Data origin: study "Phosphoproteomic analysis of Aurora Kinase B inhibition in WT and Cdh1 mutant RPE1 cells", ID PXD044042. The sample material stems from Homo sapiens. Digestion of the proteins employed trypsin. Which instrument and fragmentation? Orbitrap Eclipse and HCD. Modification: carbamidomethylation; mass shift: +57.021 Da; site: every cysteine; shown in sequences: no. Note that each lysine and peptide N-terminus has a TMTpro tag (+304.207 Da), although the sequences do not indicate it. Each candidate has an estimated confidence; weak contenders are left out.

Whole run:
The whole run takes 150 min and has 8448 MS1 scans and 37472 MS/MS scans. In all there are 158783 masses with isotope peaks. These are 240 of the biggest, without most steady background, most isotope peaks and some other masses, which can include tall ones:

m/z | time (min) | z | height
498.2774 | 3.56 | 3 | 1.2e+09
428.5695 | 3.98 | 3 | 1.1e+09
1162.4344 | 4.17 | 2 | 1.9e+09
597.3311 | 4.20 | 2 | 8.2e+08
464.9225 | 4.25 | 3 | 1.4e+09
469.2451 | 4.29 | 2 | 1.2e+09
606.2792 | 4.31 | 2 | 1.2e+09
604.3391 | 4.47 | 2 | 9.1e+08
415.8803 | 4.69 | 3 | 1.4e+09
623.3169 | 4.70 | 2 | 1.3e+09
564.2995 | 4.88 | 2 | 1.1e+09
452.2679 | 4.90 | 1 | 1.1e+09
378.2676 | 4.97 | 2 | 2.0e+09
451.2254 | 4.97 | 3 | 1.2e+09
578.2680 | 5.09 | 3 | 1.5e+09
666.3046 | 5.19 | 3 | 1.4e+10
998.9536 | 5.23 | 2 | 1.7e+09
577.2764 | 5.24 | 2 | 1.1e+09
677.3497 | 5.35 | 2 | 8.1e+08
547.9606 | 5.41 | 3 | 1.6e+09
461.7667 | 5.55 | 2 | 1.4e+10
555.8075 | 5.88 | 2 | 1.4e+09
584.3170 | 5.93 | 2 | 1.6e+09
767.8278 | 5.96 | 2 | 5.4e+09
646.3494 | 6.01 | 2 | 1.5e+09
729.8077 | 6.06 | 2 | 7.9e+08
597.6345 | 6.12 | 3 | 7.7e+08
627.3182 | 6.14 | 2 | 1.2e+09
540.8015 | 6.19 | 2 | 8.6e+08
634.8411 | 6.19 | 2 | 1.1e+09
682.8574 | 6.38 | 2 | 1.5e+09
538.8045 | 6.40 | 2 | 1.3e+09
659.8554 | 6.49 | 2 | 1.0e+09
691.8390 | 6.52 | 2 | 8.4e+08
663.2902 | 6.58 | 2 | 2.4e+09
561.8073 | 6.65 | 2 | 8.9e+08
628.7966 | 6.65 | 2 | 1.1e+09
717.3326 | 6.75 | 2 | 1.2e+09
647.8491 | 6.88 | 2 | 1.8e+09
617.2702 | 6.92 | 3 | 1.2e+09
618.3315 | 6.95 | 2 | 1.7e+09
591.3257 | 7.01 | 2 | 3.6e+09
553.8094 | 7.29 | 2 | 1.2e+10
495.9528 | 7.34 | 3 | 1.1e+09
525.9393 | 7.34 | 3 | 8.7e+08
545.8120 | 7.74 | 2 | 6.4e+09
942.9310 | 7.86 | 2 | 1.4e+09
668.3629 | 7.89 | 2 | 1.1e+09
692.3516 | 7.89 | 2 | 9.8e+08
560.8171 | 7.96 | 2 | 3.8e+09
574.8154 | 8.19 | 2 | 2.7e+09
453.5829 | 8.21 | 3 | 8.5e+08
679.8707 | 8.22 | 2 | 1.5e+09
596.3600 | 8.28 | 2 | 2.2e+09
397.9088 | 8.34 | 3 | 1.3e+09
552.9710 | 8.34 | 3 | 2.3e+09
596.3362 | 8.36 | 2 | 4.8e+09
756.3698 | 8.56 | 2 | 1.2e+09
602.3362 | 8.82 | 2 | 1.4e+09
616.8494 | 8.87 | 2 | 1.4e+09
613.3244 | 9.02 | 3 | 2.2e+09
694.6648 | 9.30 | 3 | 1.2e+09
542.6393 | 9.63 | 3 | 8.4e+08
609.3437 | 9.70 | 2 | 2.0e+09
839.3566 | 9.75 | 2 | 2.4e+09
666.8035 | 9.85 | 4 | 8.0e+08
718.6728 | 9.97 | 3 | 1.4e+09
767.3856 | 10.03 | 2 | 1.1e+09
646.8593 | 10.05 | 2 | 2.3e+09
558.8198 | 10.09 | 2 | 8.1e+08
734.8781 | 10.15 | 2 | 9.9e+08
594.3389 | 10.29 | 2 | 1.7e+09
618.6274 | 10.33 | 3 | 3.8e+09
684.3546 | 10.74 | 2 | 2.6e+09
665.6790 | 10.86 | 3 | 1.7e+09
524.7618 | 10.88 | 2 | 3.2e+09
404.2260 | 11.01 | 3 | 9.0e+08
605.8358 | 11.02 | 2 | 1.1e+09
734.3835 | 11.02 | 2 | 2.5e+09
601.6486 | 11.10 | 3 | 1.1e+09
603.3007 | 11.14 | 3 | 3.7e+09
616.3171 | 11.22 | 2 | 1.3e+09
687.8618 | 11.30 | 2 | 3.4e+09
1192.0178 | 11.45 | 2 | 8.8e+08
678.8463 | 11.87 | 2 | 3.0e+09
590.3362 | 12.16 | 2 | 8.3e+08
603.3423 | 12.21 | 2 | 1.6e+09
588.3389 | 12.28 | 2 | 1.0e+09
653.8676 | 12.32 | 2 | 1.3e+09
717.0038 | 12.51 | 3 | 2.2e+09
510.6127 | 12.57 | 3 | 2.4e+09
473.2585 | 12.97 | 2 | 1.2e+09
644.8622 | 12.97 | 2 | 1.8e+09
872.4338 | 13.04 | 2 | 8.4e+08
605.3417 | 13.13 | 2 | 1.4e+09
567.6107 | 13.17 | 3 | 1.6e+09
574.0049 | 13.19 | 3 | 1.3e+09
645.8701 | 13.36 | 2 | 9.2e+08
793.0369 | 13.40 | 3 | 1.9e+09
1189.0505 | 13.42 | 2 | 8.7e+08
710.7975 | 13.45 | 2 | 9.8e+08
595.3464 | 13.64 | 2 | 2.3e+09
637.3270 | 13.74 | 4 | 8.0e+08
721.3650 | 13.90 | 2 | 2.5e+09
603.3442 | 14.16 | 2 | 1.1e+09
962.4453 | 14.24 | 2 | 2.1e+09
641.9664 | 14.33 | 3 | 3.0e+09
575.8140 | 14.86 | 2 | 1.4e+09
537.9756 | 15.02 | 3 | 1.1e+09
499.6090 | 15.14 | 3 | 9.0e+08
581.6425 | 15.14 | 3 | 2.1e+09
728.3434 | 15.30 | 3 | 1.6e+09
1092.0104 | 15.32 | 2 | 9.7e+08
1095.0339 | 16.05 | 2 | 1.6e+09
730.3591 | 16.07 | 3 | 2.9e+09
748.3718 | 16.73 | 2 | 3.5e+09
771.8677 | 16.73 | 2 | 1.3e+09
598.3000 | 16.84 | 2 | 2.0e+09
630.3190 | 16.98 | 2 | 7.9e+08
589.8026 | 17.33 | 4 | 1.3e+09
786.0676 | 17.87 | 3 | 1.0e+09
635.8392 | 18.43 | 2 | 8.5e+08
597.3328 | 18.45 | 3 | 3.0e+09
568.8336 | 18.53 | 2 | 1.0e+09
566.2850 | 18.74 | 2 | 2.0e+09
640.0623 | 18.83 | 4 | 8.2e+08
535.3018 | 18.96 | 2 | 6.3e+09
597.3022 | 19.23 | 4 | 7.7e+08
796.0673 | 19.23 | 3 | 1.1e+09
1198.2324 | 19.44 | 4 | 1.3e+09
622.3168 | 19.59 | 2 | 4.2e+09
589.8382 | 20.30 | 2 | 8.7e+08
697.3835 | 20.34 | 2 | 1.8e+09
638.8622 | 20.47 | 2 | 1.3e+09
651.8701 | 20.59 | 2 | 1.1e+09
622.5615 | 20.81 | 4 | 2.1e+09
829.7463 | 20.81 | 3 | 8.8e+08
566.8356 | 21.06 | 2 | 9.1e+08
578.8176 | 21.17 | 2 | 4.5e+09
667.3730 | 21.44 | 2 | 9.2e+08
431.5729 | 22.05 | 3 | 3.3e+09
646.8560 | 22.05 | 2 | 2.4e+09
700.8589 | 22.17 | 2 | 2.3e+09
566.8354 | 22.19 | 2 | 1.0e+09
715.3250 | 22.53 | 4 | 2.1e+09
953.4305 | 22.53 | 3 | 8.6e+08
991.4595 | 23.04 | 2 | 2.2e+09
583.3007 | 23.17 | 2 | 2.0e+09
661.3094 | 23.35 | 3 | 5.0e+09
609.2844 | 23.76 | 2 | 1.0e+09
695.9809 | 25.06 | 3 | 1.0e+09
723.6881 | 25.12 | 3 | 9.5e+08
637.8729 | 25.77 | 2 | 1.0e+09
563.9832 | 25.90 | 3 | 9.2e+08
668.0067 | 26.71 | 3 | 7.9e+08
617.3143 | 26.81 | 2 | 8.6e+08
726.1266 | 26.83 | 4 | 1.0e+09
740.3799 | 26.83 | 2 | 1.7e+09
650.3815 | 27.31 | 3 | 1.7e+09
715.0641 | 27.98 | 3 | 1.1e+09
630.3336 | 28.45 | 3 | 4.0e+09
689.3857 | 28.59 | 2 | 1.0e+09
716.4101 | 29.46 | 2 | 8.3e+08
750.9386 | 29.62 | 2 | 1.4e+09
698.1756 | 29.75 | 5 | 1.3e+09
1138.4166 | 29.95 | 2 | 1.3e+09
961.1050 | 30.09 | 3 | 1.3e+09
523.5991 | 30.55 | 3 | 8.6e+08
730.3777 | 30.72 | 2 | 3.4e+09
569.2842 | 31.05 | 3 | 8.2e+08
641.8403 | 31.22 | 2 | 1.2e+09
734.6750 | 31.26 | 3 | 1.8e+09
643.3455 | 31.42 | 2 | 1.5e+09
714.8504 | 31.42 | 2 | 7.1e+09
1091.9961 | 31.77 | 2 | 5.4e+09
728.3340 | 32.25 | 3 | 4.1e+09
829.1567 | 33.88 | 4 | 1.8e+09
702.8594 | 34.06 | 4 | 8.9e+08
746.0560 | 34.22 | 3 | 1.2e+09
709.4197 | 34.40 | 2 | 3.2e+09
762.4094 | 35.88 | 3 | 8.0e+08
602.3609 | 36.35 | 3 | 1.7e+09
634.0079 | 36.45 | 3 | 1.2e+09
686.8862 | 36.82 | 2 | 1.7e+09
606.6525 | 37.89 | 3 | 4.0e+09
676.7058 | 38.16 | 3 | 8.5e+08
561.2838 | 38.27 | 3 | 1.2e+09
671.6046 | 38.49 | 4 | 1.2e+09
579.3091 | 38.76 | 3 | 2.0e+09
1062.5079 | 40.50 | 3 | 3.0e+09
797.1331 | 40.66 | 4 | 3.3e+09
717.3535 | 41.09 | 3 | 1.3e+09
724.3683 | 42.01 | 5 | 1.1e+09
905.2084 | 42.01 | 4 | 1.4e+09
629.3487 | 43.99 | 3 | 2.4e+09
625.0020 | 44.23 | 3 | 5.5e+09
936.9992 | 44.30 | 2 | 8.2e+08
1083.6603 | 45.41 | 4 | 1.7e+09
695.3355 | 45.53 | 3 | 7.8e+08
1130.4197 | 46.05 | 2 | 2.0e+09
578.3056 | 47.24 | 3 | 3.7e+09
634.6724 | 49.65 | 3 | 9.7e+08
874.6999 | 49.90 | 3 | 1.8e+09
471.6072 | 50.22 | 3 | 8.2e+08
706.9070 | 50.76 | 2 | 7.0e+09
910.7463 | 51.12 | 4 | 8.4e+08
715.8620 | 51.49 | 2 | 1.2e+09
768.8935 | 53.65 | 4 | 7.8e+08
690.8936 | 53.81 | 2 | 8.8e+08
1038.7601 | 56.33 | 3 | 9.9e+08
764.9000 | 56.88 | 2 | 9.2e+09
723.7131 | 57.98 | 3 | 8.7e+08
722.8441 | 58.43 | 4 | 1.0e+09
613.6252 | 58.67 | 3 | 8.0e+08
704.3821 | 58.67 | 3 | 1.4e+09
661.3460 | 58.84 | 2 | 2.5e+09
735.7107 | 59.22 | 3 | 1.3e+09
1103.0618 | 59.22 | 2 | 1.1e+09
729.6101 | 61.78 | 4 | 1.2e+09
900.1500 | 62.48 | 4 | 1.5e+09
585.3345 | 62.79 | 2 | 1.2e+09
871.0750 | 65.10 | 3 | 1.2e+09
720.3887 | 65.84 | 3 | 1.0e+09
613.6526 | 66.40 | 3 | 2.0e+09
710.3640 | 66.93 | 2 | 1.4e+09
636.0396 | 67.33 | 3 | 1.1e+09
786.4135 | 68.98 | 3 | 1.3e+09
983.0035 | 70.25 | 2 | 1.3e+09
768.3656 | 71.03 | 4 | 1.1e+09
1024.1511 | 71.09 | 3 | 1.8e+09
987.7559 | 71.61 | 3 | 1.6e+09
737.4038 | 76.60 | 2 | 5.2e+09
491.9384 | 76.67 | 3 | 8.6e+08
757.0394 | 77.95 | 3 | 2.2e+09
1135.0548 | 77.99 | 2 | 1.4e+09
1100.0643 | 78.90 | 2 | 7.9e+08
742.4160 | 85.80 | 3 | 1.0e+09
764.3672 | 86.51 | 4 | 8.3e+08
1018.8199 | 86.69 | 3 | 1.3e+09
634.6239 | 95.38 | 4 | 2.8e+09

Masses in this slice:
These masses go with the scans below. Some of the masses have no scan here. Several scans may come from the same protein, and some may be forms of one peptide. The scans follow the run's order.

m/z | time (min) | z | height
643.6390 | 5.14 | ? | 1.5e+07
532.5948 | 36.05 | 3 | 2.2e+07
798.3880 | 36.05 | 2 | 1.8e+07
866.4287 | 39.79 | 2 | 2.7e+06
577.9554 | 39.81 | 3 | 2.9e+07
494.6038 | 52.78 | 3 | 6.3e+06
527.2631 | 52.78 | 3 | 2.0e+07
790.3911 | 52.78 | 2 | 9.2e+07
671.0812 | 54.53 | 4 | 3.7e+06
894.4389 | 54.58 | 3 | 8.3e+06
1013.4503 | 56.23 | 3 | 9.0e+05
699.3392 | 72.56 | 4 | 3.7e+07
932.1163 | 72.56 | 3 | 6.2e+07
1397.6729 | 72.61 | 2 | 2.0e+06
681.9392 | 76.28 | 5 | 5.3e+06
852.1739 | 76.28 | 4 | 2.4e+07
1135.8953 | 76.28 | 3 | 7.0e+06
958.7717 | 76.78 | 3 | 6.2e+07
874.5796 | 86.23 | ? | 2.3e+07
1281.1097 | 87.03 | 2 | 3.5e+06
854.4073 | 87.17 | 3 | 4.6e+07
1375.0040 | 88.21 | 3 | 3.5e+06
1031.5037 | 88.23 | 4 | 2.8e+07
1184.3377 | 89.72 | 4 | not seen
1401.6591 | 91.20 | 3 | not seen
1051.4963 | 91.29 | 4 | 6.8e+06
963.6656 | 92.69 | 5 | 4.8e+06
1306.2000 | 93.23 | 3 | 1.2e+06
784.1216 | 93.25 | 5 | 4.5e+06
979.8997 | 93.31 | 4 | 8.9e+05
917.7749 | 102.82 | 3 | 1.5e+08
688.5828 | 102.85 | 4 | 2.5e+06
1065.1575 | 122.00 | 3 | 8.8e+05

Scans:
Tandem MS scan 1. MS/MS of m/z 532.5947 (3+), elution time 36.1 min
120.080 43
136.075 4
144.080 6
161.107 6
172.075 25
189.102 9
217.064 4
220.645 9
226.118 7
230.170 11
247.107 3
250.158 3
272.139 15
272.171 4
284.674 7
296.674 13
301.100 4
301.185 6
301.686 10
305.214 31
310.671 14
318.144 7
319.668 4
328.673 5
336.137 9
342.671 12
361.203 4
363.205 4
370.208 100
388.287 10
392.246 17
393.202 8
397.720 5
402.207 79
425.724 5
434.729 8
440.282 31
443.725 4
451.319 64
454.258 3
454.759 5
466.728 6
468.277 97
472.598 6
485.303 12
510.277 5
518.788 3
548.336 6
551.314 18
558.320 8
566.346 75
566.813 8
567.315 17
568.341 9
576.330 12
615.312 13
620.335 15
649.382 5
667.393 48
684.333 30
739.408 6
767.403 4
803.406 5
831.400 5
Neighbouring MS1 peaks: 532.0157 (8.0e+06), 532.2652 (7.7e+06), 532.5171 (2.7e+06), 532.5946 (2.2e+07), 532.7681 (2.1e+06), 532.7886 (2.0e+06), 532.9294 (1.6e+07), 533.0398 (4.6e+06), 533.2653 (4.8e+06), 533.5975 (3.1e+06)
Fragment annotation: 120.08 [immonium F] | 136.08 [immonium Y] | 305.21 [cleaved tag] | 440.28 [a1] | 451.32 [y1] | 468.28 [b1] | 548.34 [y2-H2O] | 551.31 [b2-CH4SO] | 566.35 [y2] | 615.31 [b2] | 649.38 [y3-H2O] | 667.39 [y3] | 684.33 [b3-H3PO4] | 831.40 [b4-H3PO4]
Candidates, best first:
* YM[Oxidation]S[Phospho]FTDK (99%)
From: Serine/threonine-protein kinase PAK 1 (PAK1, Q13153)

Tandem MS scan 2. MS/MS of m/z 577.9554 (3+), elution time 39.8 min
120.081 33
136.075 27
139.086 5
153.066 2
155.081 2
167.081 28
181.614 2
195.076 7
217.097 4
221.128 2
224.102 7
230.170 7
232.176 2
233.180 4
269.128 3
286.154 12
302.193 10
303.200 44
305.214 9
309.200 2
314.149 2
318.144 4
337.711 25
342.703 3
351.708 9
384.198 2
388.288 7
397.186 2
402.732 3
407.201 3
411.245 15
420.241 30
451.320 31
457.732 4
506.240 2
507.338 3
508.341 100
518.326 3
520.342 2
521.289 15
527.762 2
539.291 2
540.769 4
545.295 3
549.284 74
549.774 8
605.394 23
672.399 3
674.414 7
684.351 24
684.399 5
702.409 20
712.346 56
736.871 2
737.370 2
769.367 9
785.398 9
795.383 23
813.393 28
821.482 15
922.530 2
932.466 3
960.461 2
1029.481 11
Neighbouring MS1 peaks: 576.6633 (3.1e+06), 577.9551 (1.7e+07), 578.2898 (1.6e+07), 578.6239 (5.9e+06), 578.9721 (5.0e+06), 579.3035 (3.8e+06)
Fragment annotation: 120.08 [immonium F] | 136.08 [immonium Y] | 155.08 [int(PG)] | 303.20 [y3^2] | 305.21 [cleaved tag] | 337.71 [y4-H3PO4^2] | 411.25 [y5-H3PO4^2] | 420.24 [b1] | 451.32 [y1] | 508.34 [y2] | 521.29 [a2] | 545.30 [precursor-H3PO4^3] | 549.28 [b2] | 605.39 [y3] | 674.41 [y4-H3PO4] | 684.35 [a3] | 712.35 [b3] | 785.40 [a4] | 795.38 [b4-H2O] | 813.39 [b4] | 821.48 [y5-H3PO4] | 922.53 [y6-H3PO4] | 932.47 [a5] | 960.46 [b5] | 1029.48 [b6-H3PO4]
Candidates, best first:
* DEYTFS[Phospho]PGK (99%)
From: DNA topoisomerase 2-beta (TOP2B, Q02880)

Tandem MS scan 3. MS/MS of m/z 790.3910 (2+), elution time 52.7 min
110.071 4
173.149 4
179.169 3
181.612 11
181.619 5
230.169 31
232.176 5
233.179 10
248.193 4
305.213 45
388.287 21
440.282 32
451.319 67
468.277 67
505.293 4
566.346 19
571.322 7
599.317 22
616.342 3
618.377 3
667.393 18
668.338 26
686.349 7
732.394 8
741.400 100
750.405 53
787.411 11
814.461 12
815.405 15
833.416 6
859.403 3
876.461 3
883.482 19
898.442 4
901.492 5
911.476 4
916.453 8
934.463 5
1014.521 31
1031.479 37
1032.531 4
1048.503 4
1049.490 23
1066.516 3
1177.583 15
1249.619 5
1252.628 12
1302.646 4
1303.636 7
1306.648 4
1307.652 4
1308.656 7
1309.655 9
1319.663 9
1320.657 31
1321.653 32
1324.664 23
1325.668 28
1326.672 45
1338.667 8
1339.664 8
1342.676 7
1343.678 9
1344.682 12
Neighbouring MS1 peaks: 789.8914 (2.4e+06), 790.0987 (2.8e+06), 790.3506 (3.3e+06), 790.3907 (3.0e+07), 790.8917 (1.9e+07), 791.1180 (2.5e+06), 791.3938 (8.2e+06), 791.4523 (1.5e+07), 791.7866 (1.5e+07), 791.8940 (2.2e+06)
Compared with scan 1, the neutral mass is about 15.99 Da lighter. Recurring here: that scan's b1, y1, y2 and y3. Moved by the same mass: scan 1's b2 to 599.32.
Fragment annotation: 305.21 [cleaved tag] | 440.28 [a1] | 451.32 [y1] | 468.28 [b1] | 566.35 [y2] | 571.32 [a2] | 599.32 [b2] | 667.39 [y3] | 668.34 [b3-H3PO4] | 741.40 [precursor-H3PO4^2] | 814.46 [y4] | 815.41 [b4-H3PO4] | 883.48 [y5-H3PO4] | 916.45 [b5-H3PO4] | 1014.52 [y6-H3PO4] | 1031.48 [b6-H3PO4]
Candidates, best first:
* YMS[Phospho]FTDK (98%)
From: Serine/threonine-protein kinase PAK 1 (PAK1, Q13153)

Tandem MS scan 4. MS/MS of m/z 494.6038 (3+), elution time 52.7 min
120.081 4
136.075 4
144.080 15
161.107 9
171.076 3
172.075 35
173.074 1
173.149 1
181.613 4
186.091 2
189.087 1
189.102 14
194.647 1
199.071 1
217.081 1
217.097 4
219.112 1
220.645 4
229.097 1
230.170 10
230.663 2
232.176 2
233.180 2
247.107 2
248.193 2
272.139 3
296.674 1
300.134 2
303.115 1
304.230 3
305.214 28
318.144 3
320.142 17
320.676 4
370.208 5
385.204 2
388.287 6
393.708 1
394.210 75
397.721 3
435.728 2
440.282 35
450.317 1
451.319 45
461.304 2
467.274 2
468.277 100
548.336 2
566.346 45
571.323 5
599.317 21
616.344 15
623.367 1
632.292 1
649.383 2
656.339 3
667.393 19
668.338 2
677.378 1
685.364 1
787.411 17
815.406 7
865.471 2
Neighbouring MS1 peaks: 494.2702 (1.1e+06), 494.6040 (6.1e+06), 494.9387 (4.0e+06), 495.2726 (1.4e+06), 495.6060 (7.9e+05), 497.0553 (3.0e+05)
Compared with scan 3, the neutral mass is about 97.98 Da lighter. Shared peaks include scan 3's b1, b2, y1, y2 and y3.
Fragment annotation: 120.08 [immonium F] | 136.08 [immonium Y] | 189.09 [int(TD-CO)] | 189.10 [int(S[Dehydrated]F-CO)] | 199.07 [int(TD-H2O)] | 217.08 [int(TD)] | 217.10 [int(S[Dehydrated]F)] | 300.13 [int(S[Dehydrated]FT-H2O)] | 305.21 [cleaved tag] | 318.14 [int(S[Dehydrated]FT)] | 440.28 [a1] | 451.32 [y1] | 468.28 [b1] | 548.34 [y2-H2O] | 566.35 [y2] | 571.32 [a2] | 599.32 [b2] | 649.38 [y3-H2O] | 667.39 [y3] | 668.34 [b3] | 787.41 [a4] | 815.41 [b4] | 865.47 [y5-H2O]
Candidates, best first:
* YMS[Dehydrated]FTDK (90%)
From: Serine/threonine-protein kinase PAK 1 (PAK1, Q13153)

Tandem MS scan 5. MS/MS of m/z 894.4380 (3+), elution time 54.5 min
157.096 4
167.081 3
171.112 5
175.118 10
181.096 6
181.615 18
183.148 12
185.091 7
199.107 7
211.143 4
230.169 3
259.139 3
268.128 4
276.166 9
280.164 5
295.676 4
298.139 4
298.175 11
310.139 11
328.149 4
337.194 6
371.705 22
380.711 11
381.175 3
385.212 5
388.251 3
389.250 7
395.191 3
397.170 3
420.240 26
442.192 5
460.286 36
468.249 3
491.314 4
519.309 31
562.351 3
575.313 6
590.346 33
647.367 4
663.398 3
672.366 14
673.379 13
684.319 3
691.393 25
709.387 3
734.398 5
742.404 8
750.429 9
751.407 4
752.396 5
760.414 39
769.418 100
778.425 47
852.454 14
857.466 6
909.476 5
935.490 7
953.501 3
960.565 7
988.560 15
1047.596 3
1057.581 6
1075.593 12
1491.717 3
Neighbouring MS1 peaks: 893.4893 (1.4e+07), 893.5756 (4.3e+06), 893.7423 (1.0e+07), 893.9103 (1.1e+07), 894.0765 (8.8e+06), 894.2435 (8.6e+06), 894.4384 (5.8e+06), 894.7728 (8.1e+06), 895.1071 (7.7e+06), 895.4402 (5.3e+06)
Fragment annotation: 157.10 [int(SP-CO)] | 167.08 [int(SP-H2O)] | 171.11 [int(VA)] | 175.12 [y1] | 181.10 [int(PT-H2O)] | 183.15 [int(PI-CO)] | 185.09 [int(SP)] | 199.11 [int(PT)] | 211.14 [int(PI)] | 259.14 [y2-NH3] | 276.17 [y2] | 280.16 [int(SPI-H2O)] | 298.18 [int(SPI)] | 310.14 [int(PPD)] | 328.15 [int(PTE)] | 381.18 [int(PPDA)] | 385.21 [y7^2] | 389.25 [y3] | 420.24 [b1] | 442.19 [int(PTEN)] | 460.29 [y4] | 491.31 [a2] | 519.31 [b2] | 562.35 [a3] | 575.31 [y5] | 590.35 [b3] | 663.40 [a4] | 672.37 [y6] | 673.38 [b4-H2O] | 691.39 [b4] | 750.43 [a5] | 751.41 [y7-H2O] | 752.40 [y7-NH3] | 760.41 [b5-H2O] | 769.42 [y7] | 778.43 [b5] | 852.45 [y8-H3PO4] | 857.47 [b6-H2O] | 953.50 [y9-H3PO4] | 960.57 [a7] | 988.56 [b7] | 1047.60 [a8] | 1057.58 [b8-H2O] | 1075.59 [b8]
Candidates, best first:
* DVATSPISPTENNTT[Phospho]PPDALTR (95%)
From: Serine/threonine-protein kinase PAK 1 (PAK1, Q13153)

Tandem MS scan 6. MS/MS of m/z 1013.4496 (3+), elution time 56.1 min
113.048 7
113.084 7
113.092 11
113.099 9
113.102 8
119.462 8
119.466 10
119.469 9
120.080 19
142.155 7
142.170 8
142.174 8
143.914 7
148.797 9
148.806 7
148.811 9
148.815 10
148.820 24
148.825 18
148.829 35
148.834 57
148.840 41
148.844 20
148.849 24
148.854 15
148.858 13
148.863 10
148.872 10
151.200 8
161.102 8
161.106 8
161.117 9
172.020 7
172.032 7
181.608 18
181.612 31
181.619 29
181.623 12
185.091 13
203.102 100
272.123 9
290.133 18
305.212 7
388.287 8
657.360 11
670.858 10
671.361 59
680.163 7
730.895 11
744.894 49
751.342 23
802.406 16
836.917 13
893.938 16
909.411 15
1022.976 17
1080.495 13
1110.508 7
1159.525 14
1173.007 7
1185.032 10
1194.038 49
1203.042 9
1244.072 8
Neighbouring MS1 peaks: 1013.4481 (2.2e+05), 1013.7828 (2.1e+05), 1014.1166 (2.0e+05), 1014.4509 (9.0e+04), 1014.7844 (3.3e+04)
Fragment annotation: 120.08 [immonium F] | 185.09 [y2-H2O] | 203.10 [y2] | 272.12 [y3-H2O] | 290.13 [y3] | 305.21 [cleaved tag] | 671.36 [b7^2] | 744.89 [b8^2] | 751.34 [b4] | 802.41 [b9^2] | 836.92 [b10-H3PO4^2] | 893.94 [b11-H3PO4^2] | 909.41 [b6] | 1022.98 [b13-H3PO4^2] | 1080.50 [b14-H3PO4^2] | 1159.53 [b16-H3PO4^2] | 1173.01 [b15^2] | 1203.04 [b17-H3PO4^2]
Candidates, best first:
* SEDDSAKFDS[Phospho]NEEDSASVFSPS (99%)
From: DNA topoisomerase 2-beta (TOP2B, Q02880)

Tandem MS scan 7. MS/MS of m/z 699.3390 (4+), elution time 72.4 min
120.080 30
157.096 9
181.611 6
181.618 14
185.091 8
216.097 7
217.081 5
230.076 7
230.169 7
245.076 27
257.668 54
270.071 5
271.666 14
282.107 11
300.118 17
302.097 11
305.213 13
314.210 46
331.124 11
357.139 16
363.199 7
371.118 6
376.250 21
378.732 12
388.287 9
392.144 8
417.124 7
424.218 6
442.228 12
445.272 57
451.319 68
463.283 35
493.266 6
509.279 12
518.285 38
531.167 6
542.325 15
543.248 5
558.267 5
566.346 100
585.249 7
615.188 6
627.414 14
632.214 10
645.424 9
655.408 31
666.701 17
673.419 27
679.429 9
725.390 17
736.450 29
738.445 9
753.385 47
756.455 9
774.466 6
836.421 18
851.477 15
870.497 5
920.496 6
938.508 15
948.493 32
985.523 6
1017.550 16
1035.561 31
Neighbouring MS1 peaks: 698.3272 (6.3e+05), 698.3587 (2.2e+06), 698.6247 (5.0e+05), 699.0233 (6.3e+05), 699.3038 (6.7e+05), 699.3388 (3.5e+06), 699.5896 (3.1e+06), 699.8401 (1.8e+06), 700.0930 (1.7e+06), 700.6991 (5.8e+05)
Fragment annotation: 120.08 [immonium F] | 157.10 [int(PS-CO)] | 185.09 [int(PS)] | 216.10 [int(TN)] | 217.08 [int(ED-CO)] | 230.08 [int(ND)] | 245.08 [int(ED)] | 282.11 [int(PSD-H2O)] | 300.12 [int(PSD)] | 302.10 [int(DGE)] | 305.21 [cleaved tag] | 331.12 [int(TND)] | 357.14 [int(PSDG)] | 376.25 [b1] | 392.14 [int(DEF)] | 417.12 [int(DGED)] | 445.27 [b2-H3PO4] | 451.32 [y1] | 509.28 [y7-H2O^2] | 518.29 [y7^2] | 542.33 [b3-H3PO4] | 543.25 [b2] | 566.35 [y2] | 585.25 [int(PSDGLD)] | 655.41 [b4-H3PO4] | 679.43 [y3] | 725.39 [a4] | 736.45 [y4] | 753.39 [b4] | 756.46 [b5-H3PO4] | 836.42 [b5-H2O] | 851.48 [y5] | 870.50 [b6-H3PO4] | 920.50 [y6-H2O] | 938.51 [y6] | 985.52 [b7-H3PO4] | 1017.55 [y7-H2O] | 1035.56 [y7]
Candidates, best first:
* AS[Phospho]PITNDGEDEFVPSDGLDK (99%)
From: DNA topoisomerase 2-beta (TOP2B, Q02880)

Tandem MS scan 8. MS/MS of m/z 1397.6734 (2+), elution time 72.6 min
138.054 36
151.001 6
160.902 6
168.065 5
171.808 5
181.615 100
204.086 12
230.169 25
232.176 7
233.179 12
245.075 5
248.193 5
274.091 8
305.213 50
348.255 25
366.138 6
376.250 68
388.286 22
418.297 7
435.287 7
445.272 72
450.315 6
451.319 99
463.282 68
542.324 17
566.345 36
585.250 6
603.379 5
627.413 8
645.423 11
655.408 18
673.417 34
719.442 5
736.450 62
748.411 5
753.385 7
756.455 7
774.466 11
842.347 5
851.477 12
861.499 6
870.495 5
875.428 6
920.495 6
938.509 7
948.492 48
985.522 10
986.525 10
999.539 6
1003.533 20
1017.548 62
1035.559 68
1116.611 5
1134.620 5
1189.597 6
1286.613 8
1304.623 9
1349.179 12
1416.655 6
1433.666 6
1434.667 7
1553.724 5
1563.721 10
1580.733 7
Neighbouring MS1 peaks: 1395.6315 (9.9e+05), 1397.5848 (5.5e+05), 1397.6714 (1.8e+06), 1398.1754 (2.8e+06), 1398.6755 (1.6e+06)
Same neutral mass as scan 7, at another charge and at about the same time. A modification may sit on another residue here, which would move the fragments between the two sites. Recurring here: scan 7's b1, y1, y2, y4 and y5.
Fragment annotation: 245.08 [int(ED)] | 305.21 [cleaved tag] | 348.26 [a1] | 376.25 [b1] | 435.29 [a2] | 445.27 [b2-H2O] | 451.32 [y1] | 463.28 [b2] | 542.32 [b3-H2O] | 566.35 [y2] | 645.42 [a4] | 655.41 [b4-H2O] | 673.42 [b4] | 736.45 [y4] | 756.46 [b5-H2O] | 774.47 [b5] | 851.48 [y5] | 870.50 [b6-H2O] | 920.50 [y6-H3PO4] | 985.52 [b7-H2O] | 986.53 [b7-H2O M+1] | 1003.53 [b7] | 1017.55 [y7-H3PO4] | 1116.61 [y8-H3PO4] | 1189.60 [b9] | 1286.61 [b10-H2O] | 1304.62 [b10] | 1433.67 [b11] | 1434.67 [b11 M+1] | 1580.73 [b12]
Candidates, best first:
* ASPITNDGEDEFVPS[Phospho]DGLDK (99%)
From: DNA topoisomerase 2-beta (TOP2B, Q02880)

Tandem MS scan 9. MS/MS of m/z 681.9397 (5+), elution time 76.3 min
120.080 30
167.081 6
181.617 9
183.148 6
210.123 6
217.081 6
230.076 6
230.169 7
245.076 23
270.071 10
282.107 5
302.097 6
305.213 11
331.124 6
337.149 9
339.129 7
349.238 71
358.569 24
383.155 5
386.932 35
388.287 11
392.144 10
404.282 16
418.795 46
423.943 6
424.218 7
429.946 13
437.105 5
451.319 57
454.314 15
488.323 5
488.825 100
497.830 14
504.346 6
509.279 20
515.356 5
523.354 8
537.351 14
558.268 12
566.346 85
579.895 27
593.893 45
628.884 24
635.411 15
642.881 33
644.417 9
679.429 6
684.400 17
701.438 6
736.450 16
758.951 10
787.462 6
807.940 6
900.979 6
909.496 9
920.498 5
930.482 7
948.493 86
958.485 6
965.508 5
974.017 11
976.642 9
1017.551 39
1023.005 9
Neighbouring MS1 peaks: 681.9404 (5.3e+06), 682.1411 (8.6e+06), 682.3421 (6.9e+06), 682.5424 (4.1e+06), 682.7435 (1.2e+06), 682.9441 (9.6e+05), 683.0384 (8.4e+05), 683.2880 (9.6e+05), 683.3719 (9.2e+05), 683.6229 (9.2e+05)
Against scan 8, this peptide measures about 611.33 Da heavier. Recurring here: scan 8's y1, y2 and y4.
Fragment annotation: 120.08 [immonium F] | 217.08 [int(ED-CO)] | 230.08 [int(ND)] | 245.08 [int(ED)] | 302.10 [int(DGE)] | 305.21 [cleaved tag] | 331.12 [int(TND)] | 392.14 [int(DEF)] | 404.28 [b1] | 418.80 [b2^2] | 437.11 [int(PS[Phospho]DG)] | 451.32 [y1] | 454.31 [b3^2] | 488.83 [b4-H3PO4^2] | 504.35 [int(KA)] | 509.28 [y7-H3PO4^2] | 537.35 [b5-H3PO4^2] | 558.27 [y7^2] | 566.35 [y2] | 593.89 [b6-H3PO4^2] | 642.88 [b6^2] | 644.42 [b7-H3PO4^2] | 679.43 [y3] | 684.40 [b7-H2O^2] | 701.44 [b8-H3PO4^2] | 736.45 [y4] | 758.95 [b9-H3PO4^2] | 787.46 [b10-H3PO4^2] | 807.94 [b9^2] | 900.98 [b11^2] | 909.50 [b12-H3PO4^2] | 920.50 [y6-H3PO4] | 958.49 [b12^2] | 974.02 [b13-H3PO4^2] | 976.64 [b4-H3PO4] | 1017.55 [y7-H3PO4] | 1023.01 [b13^2]
Candidates, best first:
* VKAS[Phospho]PITNDGEDEFVPS[Phospho]DGLDK (99%)
From: DNA topoisomerase 2-beta (TOP2B, Q02880)

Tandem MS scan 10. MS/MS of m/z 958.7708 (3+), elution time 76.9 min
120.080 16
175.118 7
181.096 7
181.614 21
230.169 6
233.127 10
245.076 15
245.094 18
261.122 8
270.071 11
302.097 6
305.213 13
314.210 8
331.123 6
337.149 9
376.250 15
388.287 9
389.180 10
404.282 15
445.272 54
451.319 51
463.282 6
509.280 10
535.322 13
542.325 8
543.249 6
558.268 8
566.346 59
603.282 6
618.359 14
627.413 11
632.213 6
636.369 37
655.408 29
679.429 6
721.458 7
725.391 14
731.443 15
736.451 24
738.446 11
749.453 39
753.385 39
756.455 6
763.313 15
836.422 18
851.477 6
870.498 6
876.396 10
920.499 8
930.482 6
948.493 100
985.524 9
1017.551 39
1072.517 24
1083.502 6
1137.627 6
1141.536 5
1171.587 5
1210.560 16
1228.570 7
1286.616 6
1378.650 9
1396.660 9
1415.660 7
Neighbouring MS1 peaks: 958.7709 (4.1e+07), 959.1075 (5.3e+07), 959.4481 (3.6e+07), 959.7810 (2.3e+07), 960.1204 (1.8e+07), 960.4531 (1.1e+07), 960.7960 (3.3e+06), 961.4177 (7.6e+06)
Relative to scan 8, the neutral mass is about 79.96 Da heavier. Recurring here: that scan's b1, y1, y2, y4 and y5. Moved by the same mass: that scan's b2 to 543.25, b4 to 753.39, b7 to 1083.50.
Fragment annotation: 120.08 [immonium F] | 245.08 [int(ED)] | 302.10 [int(DGE)] | 305.21 [cleaved tag] | 331.12 [int(TND)] | 376.25 [b1] | 445.27 [b2-H3PO4] | 451.32 [y1] | 509.28 [y7-H3PO4^2] | 542.33 [b3-H3PO4] | 543.25 [b2] | 558.27 [y7^2] | 566.35 [y2] | 655.41 [b4-H3PO4] | 679.43 [y3] | 725.39 [a4] | 736.45 [y4] | 753.39 [b4] | 756.46 [b5-H3PO4] | 836.42 [b5-H2O] | 851.48 [y5] | 870.50 [b6-H3PO4] | 920.50 [y6-H3PO4] | 985.52 [b7-H3PO4] | 1017.55 [y7-H3PO4] | 1083.50 [b7] | 1171.59 [b9-H3PO4] | 1286.62 [b10-H3PO4] | 1415.66 [b11-H3PO4]
Candidates, best first:
* AS[Phospho]PITNDGEDEFVPS[Phospho]DGLDK (99%)
From: DNA topoisomerase 2-beta (TOP2B, Q02880)

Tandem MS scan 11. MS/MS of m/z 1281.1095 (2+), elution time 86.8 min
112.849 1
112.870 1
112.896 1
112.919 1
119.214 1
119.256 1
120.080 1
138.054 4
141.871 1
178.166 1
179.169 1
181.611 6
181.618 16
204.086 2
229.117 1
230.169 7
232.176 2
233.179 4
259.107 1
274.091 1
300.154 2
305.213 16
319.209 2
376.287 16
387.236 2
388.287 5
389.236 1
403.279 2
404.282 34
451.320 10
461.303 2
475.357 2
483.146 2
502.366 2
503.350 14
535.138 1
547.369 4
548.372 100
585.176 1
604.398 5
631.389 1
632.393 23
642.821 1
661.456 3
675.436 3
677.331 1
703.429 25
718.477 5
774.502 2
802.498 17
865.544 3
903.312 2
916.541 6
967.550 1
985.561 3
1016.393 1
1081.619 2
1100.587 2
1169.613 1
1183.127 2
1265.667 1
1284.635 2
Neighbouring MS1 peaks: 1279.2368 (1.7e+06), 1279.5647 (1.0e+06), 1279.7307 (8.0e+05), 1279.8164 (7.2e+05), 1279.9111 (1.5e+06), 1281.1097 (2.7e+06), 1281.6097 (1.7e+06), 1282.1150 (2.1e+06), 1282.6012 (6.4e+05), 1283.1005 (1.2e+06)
Fragment annotation: 120.08 [immonium F] | 229.12 [int(VE)] | 300.15 [int(VEA)] | 305.21 [cleaved tag] | 376.29 [a1] | 404.28 [b1] | 451.32 [y1] | 475.36 [a2] | 503.35 [b2] | 548.37 [y2] | 604.40 [a3] | 632.39 [b3] | 661.46 [y3] | 675.44 [a4] | 703.43 [b4] | 718.48 [y4] | 774.50 [a5] | 802.50 [b5] | 865.54 [y5] | 916.54 [b6] | 985.56 [b7-H3PO4] | 1081.62 [y7] | 1100.59 [b8-H3PO4] | 1265.67 [y9-H3PO4]
Candidates, best first:
* VVEAVNS[Phospho]DS[Phospho]DSEFGIPK (95%)
From: DNA topoisomerase 2-beta (TOP2B, Q02880)

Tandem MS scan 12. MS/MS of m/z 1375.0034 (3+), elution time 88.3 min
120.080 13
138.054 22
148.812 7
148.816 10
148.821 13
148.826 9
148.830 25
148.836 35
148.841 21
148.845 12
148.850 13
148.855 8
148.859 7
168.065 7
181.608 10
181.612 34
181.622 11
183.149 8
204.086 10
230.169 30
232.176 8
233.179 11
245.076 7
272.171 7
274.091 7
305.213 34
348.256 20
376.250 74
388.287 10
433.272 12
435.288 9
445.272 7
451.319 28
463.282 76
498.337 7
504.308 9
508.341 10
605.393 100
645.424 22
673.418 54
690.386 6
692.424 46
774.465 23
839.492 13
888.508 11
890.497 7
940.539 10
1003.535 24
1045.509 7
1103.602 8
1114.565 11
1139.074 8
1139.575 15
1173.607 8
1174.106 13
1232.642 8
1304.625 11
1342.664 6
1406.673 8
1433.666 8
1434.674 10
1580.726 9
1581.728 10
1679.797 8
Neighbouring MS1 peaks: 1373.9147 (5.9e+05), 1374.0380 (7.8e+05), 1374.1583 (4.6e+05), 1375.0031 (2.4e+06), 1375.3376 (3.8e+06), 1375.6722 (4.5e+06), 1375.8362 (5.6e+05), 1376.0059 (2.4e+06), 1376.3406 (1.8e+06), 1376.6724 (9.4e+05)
Compared with scan 8, this peptide measures about 1328.66 Da heavier. Recurring here: that scan's b2, b4, b5, b7, b10, b11, b12 and y1.
Fragment annotation: 120.08 [immonium F] | 245.08 [int(ED)] | 305.21 [cleaved tag] | 348.26 [a1] | 376.25 [b1] | 435.29 [a2] | 445.27 [b2-H2O] | 451.32 [y1] | 463.28 [b2] | 508.34 [y2] | 605.39 [y3] | 645.42 [a4] | 673.42 [b4] | 692.42 [y4] | 774.47 [b5] | 839.49 [y5] | 888.51 [b6] | 890.50 [y10^2] | 940.54 [y6] | 1003.54 [b7] | 1103.60 [y7] | 1173.61 [y16-H3PO4^2] | 1174.11 [y16-H3PO4^2 M+1] | 1232.64 [y8] | 1304.63 [b10] | 1433.67 [b11] | 1434.67 [b11 M+1] | 1580.73 [b12] | 1581.73 [b12 M+1] | 1679.80 [b13]
Candidates, best first:
* ASPITNDGEDEFVPS[Phospho]DGLDKDEYTFSPGK (99%)
From: DNA topoisomerase 2-beta (TOP2B, Q02880)

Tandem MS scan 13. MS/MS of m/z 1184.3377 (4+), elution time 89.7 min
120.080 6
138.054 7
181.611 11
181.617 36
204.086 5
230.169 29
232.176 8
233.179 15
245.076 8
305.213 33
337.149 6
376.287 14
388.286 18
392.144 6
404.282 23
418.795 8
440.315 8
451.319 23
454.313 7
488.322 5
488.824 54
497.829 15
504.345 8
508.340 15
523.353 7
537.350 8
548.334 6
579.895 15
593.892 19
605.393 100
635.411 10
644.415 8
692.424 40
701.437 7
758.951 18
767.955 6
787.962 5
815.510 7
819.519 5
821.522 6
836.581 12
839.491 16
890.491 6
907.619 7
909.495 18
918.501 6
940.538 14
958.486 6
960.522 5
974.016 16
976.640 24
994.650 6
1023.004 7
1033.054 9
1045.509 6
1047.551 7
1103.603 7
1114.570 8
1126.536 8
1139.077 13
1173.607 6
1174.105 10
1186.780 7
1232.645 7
Against scan 12, this peptide measures about 611.33 Da heavier. Shared peaks include scan 12's y2, y3, y4, y5, y6, y7, y8 and y10^2.
Fragment annotation: 120.08 [immonium F] | 245.08 [int(ED)] | 305.21 [cleaved tag] | 376.29 [a1] | 392.14 [int(DEF)] | 404.28 [b1] | 418.80 [b2^2] | 451.32 [y1] | 454.31 [b3^2] | 488.82 [b4-H3PO4^2] | 504.35 [int(KA)] | 508.34 [y2] | 537.35 [b5-H3PO4^2] | 548.33 [int(DK)] | 593.89 [b6-H3PO4^2] | 605.39 [y3] | 644.42 [b7-H3PO4^2] | 692.42 [y4] | 701.44 [b8-H3PO4^2] | 758.95 [b9-H3PO4^2] | 836.58 [b2] | 839.49 [y5] | 890.49 [y10^2] | 907.62 [b3] | 909.50 [b12-H3PO4^2] | 940.54 [y6] | 958.49 [b12^2] | 974.02 [b13-H3PO4^2] | 976.64 [b4-H3PO4] | 1023.00 [b13^2] | 1033.05 [y13^2] | 1047.55 [b14-H3PO4^2] | 1103.60 [y7] | 1173.61 [y16-H3PO4^2] | 1174.11 [y16-H3PO4^2 M+1] | 1186.78 [b6-H3PO4] | 1232.65 [y8]
Candidates, best first:
* VKAS[Phospho]PITNDGEDEFVPS[Phospho]DGLDKDEYTFSPGK (98%)
From: DNA topoisomerase 2-beta (TOP2B, Q02880)

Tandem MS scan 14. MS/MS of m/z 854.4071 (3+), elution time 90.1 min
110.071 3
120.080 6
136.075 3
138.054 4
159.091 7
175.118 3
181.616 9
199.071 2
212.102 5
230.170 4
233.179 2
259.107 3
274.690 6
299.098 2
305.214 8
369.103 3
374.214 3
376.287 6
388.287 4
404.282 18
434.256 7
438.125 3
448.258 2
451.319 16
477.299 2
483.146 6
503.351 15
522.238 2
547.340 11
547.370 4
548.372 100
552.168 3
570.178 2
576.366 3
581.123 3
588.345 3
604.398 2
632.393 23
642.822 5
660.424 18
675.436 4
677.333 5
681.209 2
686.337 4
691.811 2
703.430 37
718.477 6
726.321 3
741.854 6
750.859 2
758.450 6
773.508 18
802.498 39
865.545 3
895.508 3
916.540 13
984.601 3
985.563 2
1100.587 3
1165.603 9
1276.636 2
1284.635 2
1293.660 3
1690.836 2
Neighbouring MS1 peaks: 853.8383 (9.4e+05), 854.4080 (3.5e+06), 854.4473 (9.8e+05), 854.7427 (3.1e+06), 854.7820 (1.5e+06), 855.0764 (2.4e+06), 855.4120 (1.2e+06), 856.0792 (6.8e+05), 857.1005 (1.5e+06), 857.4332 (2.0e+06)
Same neutral mass as scan 11, at another charge, but 3 min later. Shared peaks include scan 11's b3, b4, b5, b6, y1, y2, y4 and y5.
Fragment annotation: 120.08 [immonium F] | 274.69 [y2^2] | 305.21 [cleaved tag] | 376.29 [a1] | 404.28 [b1] | 451.32 [y1] | 503.35 [b2] | 548.37 [y2] | 604.40 [a3] | 632.39 [b3] | 675.44 [a4] | 703.43 [b4] | 718.48 [y4] | 802.50 [b5] | 865.55 [y5] | 916.54 [b6] | 985.56 [b7-H3PO4] | 1100.59 [b8-H3PO4]
Candidates, best first:
* VVEAVNS[Phospho]DS[Phospho]DSEFGIPK (75%)
* VVEAVNS[Phospho]DSDS[Phospho]EFGIPK (15%)
* VVEAVNSDS[Phospho]DS[Phospho]EFGIPK (10%)
From: DNA topoisomerase 2-beta (TOP2B, Q02880)

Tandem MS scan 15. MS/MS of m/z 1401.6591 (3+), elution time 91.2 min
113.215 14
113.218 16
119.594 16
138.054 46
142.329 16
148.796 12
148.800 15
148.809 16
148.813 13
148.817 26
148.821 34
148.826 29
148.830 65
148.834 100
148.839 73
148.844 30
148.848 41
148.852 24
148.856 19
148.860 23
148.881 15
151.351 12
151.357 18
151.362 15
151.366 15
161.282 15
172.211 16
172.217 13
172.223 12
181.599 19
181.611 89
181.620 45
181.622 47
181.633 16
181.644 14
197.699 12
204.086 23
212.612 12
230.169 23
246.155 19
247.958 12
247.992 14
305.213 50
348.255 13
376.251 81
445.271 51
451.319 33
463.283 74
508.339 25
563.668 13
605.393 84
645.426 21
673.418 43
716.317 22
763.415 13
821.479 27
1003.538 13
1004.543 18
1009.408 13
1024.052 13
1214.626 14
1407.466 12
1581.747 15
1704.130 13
Compared with scan 12, this peptide measures about 79.97 Da heavier. The peaks in common include that scan's b1, b2, b4, b7, y1, y2 and y3.
Fragment annotation: 305.21 [cleaved tag] | 348.26 [a1] | 376.25 [b1] | 445.27 [b2-H2O] | 451.32 [y1] | 463.28 [b2] | 508.34 [y2] | 605.39 [y3] | 645.43 [a4] | 673.42 [b4] | 821.48 [y5-H3PO4] | 1003.54 [b7] | 1024.05 [y13-H3PO4^2] | 1214.63 [y8-H3PO4]
Candidates, best first:
* ASPITNDGEDEFVPS[Phospho]DGLDKDEYTFS[Phospho]PGK (60%)
* ASPIT[Phospho]NDGEDEFVPSDGLDKDEYTFS[Phospho]PGK (25%)
From: DNA topoisomerase 2-beta (TOP2B, Q02880)

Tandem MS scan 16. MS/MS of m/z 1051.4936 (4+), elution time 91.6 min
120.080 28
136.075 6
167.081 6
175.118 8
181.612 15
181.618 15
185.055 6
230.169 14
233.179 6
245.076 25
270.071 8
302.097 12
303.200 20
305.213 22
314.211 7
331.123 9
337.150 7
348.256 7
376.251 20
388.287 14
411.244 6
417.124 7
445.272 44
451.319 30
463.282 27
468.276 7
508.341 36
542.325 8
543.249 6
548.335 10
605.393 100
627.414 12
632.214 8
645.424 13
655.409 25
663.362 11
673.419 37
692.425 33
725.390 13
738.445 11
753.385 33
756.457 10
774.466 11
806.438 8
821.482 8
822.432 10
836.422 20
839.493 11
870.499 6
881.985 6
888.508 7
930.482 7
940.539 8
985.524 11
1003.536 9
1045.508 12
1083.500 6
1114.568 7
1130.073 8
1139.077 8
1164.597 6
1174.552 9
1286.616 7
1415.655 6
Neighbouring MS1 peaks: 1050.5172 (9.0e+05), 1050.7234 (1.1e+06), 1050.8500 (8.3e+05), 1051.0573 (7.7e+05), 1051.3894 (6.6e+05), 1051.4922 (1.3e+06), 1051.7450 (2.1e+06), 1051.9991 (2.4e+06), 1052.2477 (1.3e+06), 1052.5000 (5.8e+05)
Against scan 12, the neutral mass is about 79.96 Da heavier. Recurring here: scan 12's b1, y1, y2, y3, y4, y5 and y6. Shifted by that mass, divided by the ion's charge: scan 12's b2 to 543.25, b4 to 753.39, b7 to 1083.50, y10^2 to 930.48.
Fragment annotation: 120.08 [immonium F] | 136.08 [immonium Y] | 245.08 [int(ED)] | 302.10 [int(DGE)] | 303.20 [y3^2] | 305.21 [cleaved tag] | 331.12 [int(TND)] | 348.26 [a1] | 376.25 [b1] | 411.24 [y5-H2O^2] | 417.12 [int(DGED)] | 445.27 [b2-H3PO4] | 451.32 [y1] | 508.34 [y2] | 542.33 [b3-H3PO4] | 543.25 [b2] | 548.34 [int(DK)] | 605.39 [y3] | 655.41 [b4-H3PO4] | 663.36 [int(DKD)] | 692.43 [y4] | 725.39 [a4] | 753.39 [b4] | 756.46 [b5-H3PO4] | 821.48 [y5-H2O] | 836.42 [b5-H2O] | 839.49 [y5] | 870.50 [b6-H3PO4] | 930.48 [y10^2] | 940.54 [y6] | 985.52 [b7-H3PO4] | 1083.50 [b7] | 1286.62 [b10-H3PO4] | 1415.66 [b11-H3PO4]
Candidates, best first:
* AS[Phospho]PITNDGEDEFVPSDGLDKDEY[Phospho]TFSPGK (60%)
* AS[Phospho]PITNDGEDEFVPS[Phospho]DGLDKDEYTFSPGK (35%)
From: DNA topoisomerase 2-beta (TOP2B, Q02880)

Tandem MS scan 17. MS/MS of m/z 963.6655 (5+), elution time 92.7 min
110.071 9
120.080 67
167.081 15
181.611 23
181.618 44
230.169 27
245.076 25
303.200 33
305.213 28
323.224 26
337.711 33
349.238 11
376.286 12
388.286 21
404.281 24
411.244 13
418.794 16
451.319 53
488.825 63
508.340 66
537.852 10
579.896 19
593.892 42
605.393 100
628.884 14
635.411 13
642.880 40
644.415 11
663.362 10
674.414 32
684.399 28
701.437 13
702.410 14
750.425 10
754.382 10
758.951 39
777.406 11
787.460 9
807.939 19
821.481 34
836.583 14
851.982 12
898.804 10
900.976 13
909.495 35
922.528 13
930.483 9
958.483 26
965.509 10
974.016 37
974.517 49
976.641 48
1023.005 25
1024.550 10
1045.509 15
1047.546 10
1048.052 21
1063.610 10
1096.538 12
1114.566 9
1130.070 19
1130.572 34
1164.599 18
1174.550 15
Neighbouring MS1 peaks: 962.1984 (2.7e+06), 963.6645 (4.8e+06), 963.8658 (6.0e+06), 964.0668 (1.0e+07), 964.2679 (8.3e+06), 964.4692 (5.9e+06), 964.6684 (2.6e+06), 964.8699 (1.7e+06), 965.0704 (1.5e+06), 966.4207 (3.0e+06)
Compared with scan 13, the neutral mass is about 79.97 Da heavier. The peaks in common include scan 13's b1, b2, b2^2, b12^2, b13^2, y1, y2 and y3.
Fragment annotation: 120.08 [immonium F] | 245.08 [int(ED)] | 303.20 [y3^2] | 305.21 [cleaved tag] | 337.71 [y4-H3PO4^2] | 376.29 [a1] | 404.28 [b1] | 411.24 [y5-H3PO4^2] | 418.79 [b2^2] | 451.32 [y1] | 488.83 [b4-H3PO4^2] | 508.34 [y2] | 593.89 [b6-H3PO4^2] | 605.39 [y3] | 642.88 [b6^2] | 644.42 [b7-H3PO4^2] | 663.36 [int(DKD)] | 674.41 [y4-H3PO4] | 684.40 [b7-H2O^2] | 701.44 [b8-H3PO4^2] | 750.43 [b8^2] | 754.38 [y4-H2O] | 758.95 [b9-H3PO4^2] | 787.46 [b10-H3PO4^2] | 807.94 [b9^2] | 821.48 [y5-H3PO4] | 836.58 [b2] | 851.98 [b11-H3PO4^2] | 900.98 [b11^2] | 909.50 [b12-H3PO4^2] | 922.53 [y6-H3PO4] | 958.48 [b12^2] | 974.02 [b13-H3PO4^2] | 974.52 [b13-H3PO4^2 M+1] | 976.64 [b4-H3PO4] | 1023.01 [b13^2] | 1047.55 [b14-H3PO4^2] | 1048.05 [b14-H3PO4^2 M+1] | 1096.54 [b14^2]
Candidates, best first:
* VKAS[Phospho]PITNDGEDEFVPS[Phospho]DGLDKDEYTFS[Phospho]PGK (85%)
* VKAS[Phospho]PITNDGEDEFVPSDGLDKDEY[Phospho]TFS[Phospho]PGK (15%)
From: DNA topoisomerase 2-beta (TOP2B, Q02880)

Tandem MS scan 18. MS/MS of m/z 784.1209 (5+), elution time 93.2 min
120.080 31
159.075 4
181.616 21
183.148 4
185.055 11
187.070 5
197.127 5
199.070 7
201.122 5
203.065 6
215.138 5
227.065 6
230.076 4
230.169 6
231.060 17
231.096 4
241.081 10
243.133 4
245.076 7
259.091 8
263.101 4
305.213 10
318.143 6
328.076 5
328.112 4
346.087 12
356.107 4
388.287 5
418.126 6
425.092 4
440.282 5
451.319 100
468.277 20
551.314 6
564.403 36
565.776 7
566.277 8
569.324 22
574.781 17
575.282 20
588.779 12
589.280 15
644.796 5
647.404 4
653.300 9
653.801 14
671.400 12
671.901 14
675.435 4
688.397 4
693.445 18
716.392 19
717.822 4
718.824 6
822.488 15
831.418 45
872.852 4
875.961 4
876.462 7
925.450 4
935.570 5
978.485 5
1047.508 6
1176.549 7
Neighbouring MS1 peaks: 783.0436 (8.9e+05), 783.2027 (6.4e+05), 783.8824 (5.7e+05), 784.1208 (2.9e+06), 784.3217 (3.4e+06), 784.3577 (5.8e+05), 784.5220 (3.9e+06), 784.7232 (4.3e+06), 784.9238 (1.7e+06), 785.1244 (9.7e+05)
Fragment annotation: 120.08 [immonium F] | 159.08 [int(DA-CO)] | 187.07 [int(DA)] | 203.07 [int(DD-CO)] | 215.14 [int(LE-CO)] | 227.07 [int(ED-H2O)] | 230.08 [int(DN)] | 231.06 [int(DD)] | 231.10 [int(EE-CO)] | 241.08 [int(EE-H2O)] | 243.13 [int(LE)] | 245.08 [int(ED)] | 259.09 [int(EE)] | 263.10 [int(FD)] | 305.21 [cleaved tag] | 346.09 [int(DDD)] | 440.28 [a1] | 451.32 [y1] | 468.28 [b1] | 551.31 [b2-H2O] | 564.40 [y2] | 569.32 [b2] | 675.44 [y3-H2O] | 688.40 [a3] | 693.45 [y3] | 716.39 [b3] | 822.49 [y4] | 831.42 [b4] | 935.57 [y5] | 978.49 [b5] | 1047.51 [b6-H3PO4] | 1176.55 [b7-H3PO4]
Candidates, best first:
* YTFDFS[Phospho]EEEDDDADDDDDDNNDLEELK (90%)
From: DNA topoisomerase 2-beta (TOP2B, Q02880)

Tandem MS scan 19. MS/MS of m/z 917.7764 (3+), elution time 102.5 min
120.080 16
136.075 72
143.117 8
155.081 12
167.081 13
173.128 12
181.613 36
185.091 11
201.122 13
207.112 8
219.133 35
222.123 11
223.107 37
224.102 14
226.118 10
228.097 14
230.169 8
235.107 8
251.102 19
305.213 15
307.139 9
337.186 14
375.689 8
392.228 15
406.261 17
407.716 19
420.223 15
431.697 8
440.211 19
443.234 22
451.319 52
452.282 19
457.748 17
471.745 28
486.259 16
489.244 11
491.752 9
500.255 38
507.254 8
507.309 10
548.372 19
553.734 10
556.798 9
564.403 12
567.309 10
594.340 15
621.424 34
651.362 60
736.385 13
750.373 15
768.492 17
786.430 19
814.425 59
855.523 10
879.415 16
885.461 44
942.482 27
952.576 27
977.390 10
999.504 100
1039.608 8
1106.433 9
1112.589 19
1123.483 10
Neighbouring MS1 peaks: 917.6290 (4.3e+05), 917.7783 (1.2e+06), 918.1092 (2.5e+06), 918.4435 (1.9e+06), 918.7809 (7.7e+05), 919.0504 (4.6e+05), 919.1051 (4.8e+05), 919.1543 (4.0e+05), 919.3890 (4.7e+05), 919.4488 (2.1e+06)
Fragment annotation: 120.08 [immonium F] | 305.21 [cleaved tag] | 451.32 [y1] | 452.28 [b1] | 564.40 [y2] | 567.31 [b2] | 621.42 [y3] | 750.37 [b4-H3PO4] | 768.49 [y4] | 855.52 [y5] | 879.42 [b5-H3PO4] | 952.58 [y6] | 977.39 [b5] | 1039.61 [y7] | 1106.43 [b6] | 1123.48 [b7-H3PO4]
Candidates, best first:
* FDS[Phospho]NEEDSASVFSPSFGLK (99%)
From: DNA topoisomerase 2-beta (TOP2B, Q02880)

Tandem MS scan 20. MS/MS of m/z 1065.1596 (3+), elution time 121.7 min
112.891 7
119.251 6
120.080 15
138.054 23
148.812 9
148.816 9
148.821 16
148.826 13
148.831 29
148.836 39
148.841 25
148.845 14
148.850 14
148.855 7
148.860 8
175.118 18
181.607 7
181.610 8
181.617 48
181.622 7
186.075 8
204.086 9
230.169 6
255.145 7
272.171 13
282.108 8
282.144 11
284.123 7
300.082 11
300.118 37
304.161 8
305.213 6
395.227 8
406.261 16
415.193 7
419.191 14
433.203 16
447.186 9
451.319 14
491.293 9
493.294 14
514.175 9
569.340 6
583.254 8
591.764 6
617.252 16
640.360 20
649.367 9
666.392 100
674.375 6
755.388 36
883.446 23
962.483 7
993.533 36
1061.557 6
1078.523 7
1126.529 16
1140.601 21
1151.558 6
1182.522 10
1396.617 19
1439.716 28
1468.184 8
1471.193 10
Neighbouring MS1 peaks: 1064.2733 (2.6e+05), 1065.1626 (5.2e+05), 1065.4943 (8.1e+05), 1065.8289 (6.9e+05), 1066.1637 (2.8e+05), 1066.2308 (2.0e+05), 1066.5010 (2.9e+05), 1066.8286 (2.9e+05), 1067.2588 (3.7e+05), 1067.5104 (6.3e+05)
Fragment annotation: 120.08 [immonium F] | 175.12 [y1] | 255.15 [y2-NH3] | 272.17 [y2] | 282.11 [int(PSD-H2O)] | 282.14 [int(PPS)] | 300.12 [int(PSD)] | 305.21 [cleaved tag] | 395.23 [int(PPSL)] | 406.26 [b1] | 447.19 [int(FPSD)] | 493.29 [b2] | 569.34 [y5] | 640.36 [b3] | 649.37 [y6-NH3] | 666.39 [y6] | 755.39 [b4] | 883.45 [b5] | 993.53 [y9] | 1140.60 [y10] | 1182.52 [b8-H3PO4] | 1396.62 [b10-H3PO4] | 1439.72 [y13]
Candidates, best first:
* TSFDQDS[Phospho]DVDIFPSDFPTEPPSLPR (99%)
From: DNA topoisomerase 2-beta (TOP2B, Q02880)

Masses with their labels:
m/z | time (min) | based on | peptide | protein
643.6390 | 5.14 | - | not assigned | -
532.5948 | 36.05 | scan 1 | YM[Oxidation]S[Phospho]FTDK | PAK1
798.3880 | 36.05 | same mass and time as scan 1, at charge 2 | YM[Oxidation]S[Phospho]FTDK | PAK1
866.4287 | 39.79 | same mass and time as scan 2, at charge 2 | DEYTFS[Phospho]PGK | TOP2B
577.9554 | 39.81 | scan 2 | DEYTFS[Phospho]PGK | TOP2B
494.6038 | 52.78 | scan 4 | YMS[Dehydrated]FTDK | PAK1
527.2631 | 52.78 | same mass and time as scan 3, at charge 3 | YMS[Phospho]FTDK | PAK1
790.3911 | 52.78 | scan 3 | YMS[Phospho]FTDK | PAK1
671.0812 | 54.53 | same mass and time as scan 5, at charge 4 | DVATSPISPTENNTT[Phospho]PPDALTR | PAK1
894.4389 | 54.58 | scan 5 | DVATSPISPTENNTT[Phospho]PPDALTR | PAK1
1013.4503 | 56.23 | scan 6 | SEDDSAKFDS[Phospho]NEEDSASVFSPS | TOP2B
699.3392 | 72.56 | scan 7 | AS[Phospho]PITNDGEDEFVPSDGLDK | TOP2B
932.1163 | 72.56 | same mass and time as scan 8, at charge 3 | ASPITNDGEDEFVPS[Phospho]DGLDK | TOP2B
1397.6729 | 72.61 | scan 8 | ASPITNDGEDEFVPS[Phospho]DGLDK | TOP2B
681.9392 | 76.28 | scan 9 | VKAS[Phospho]PITNDGEDEFVPS[Phospho]DGLDK | TOP2B
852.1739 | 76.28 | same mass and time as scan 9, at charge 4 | VKAS[Phospho]PITNDGEDEFVPS[Phospho]DGLDK | TOP2B
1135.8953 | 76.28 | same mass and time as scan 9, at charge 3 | VKAS[Phospho]PITNDGEDEFVPS[Phospho]DGLDK | TOP2B
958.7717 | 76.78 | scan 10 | AS[Phospho]PITNDGEDEFVPS[Phospho]DGLDK | TOP2B
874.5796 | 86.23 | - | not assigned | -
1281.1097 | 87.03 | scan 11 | VVEAVNS[Phospho]DS[Phospho]DSEFGIPK | TOP2B
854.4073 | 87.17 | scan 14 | VVEAVNS[Phospho]DS[Phospho]DSEFGIPK (site uncertain) | TOP2B
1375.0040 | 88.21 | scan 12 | ASPITNDGEDEFVPS[Phospho]DGLDKDEYTFSPGK | TOP2B
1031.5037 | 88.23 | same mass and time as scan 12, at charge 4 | ASPITNDGEDEFVPS[Phospho]DGLDKDEYTFSPGK | TOP2B
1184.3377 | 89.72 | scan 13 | VKAS[Phospho]PITNDGEDEFVPS[Phospho]DGLDKDEYTFSPGK | TOP2B
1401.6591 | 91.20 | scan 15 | ASPITNDGEDEFVPS[Phospho]DGLDKDEYTFS[Phospho]PGK (site uncertain) | TOP2B
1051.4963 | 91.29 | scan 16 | AS[Phospho]PITNDGEDEFVPSDGLDKDEY[Phospho]TFSPGK (site uncertain) | TOP2B
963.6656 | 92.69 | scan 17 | VKAS[Phospho]PITNDGEDEFVPS[Phospho]DGLDKDEYTFS[Phospho]PGK (site uncertain) | TOP2B
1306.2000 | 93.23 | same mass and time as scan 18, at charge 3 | YTFDFS[Phospho]EEEDDDADDDDDDNNDLEELK | TOP2B
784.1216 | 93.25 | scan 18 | YTFDFS[Phospho]EEEDDDADDDDDDNNDLEELK | TOP2B
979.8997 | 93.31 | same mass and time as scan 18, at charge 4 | YTFDFS[Phospho]EEEDDDADDDDDDNNDLEELK | TOP2B
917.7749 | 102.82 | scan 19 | FDS[Phospho]NEEDSASVFSPSFGLK | TOP2B
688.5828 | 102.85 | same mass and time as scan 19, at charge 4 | FDS[Phospho]NEEDSASVFSPSFGLK | TOP2B
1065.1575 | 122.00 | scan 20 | TSFDQDS[Phospho]DVDIFPSDFPTEPPSLPR | TOP2B

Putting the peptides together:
- Scans 1, 3, 4 and 5: 2 peptides of Serine/threonine-protein kinase PAK 1 (PAK1, Q13153). These scans cover residues 142-148 and 216-237 of its 545 residues.
- Scans 2, 6, 7, 8, 9, 10, 11, 12, 13, 14, 15, 16, 17, 18, 19 and 20: 10 peptides of DNA topoisomerase 2-beta (TOP2B, Q02880). These scans cover residues 1370-1427, 1457-1482, 1516-1532 and 1575-1599 of its 1626 residues.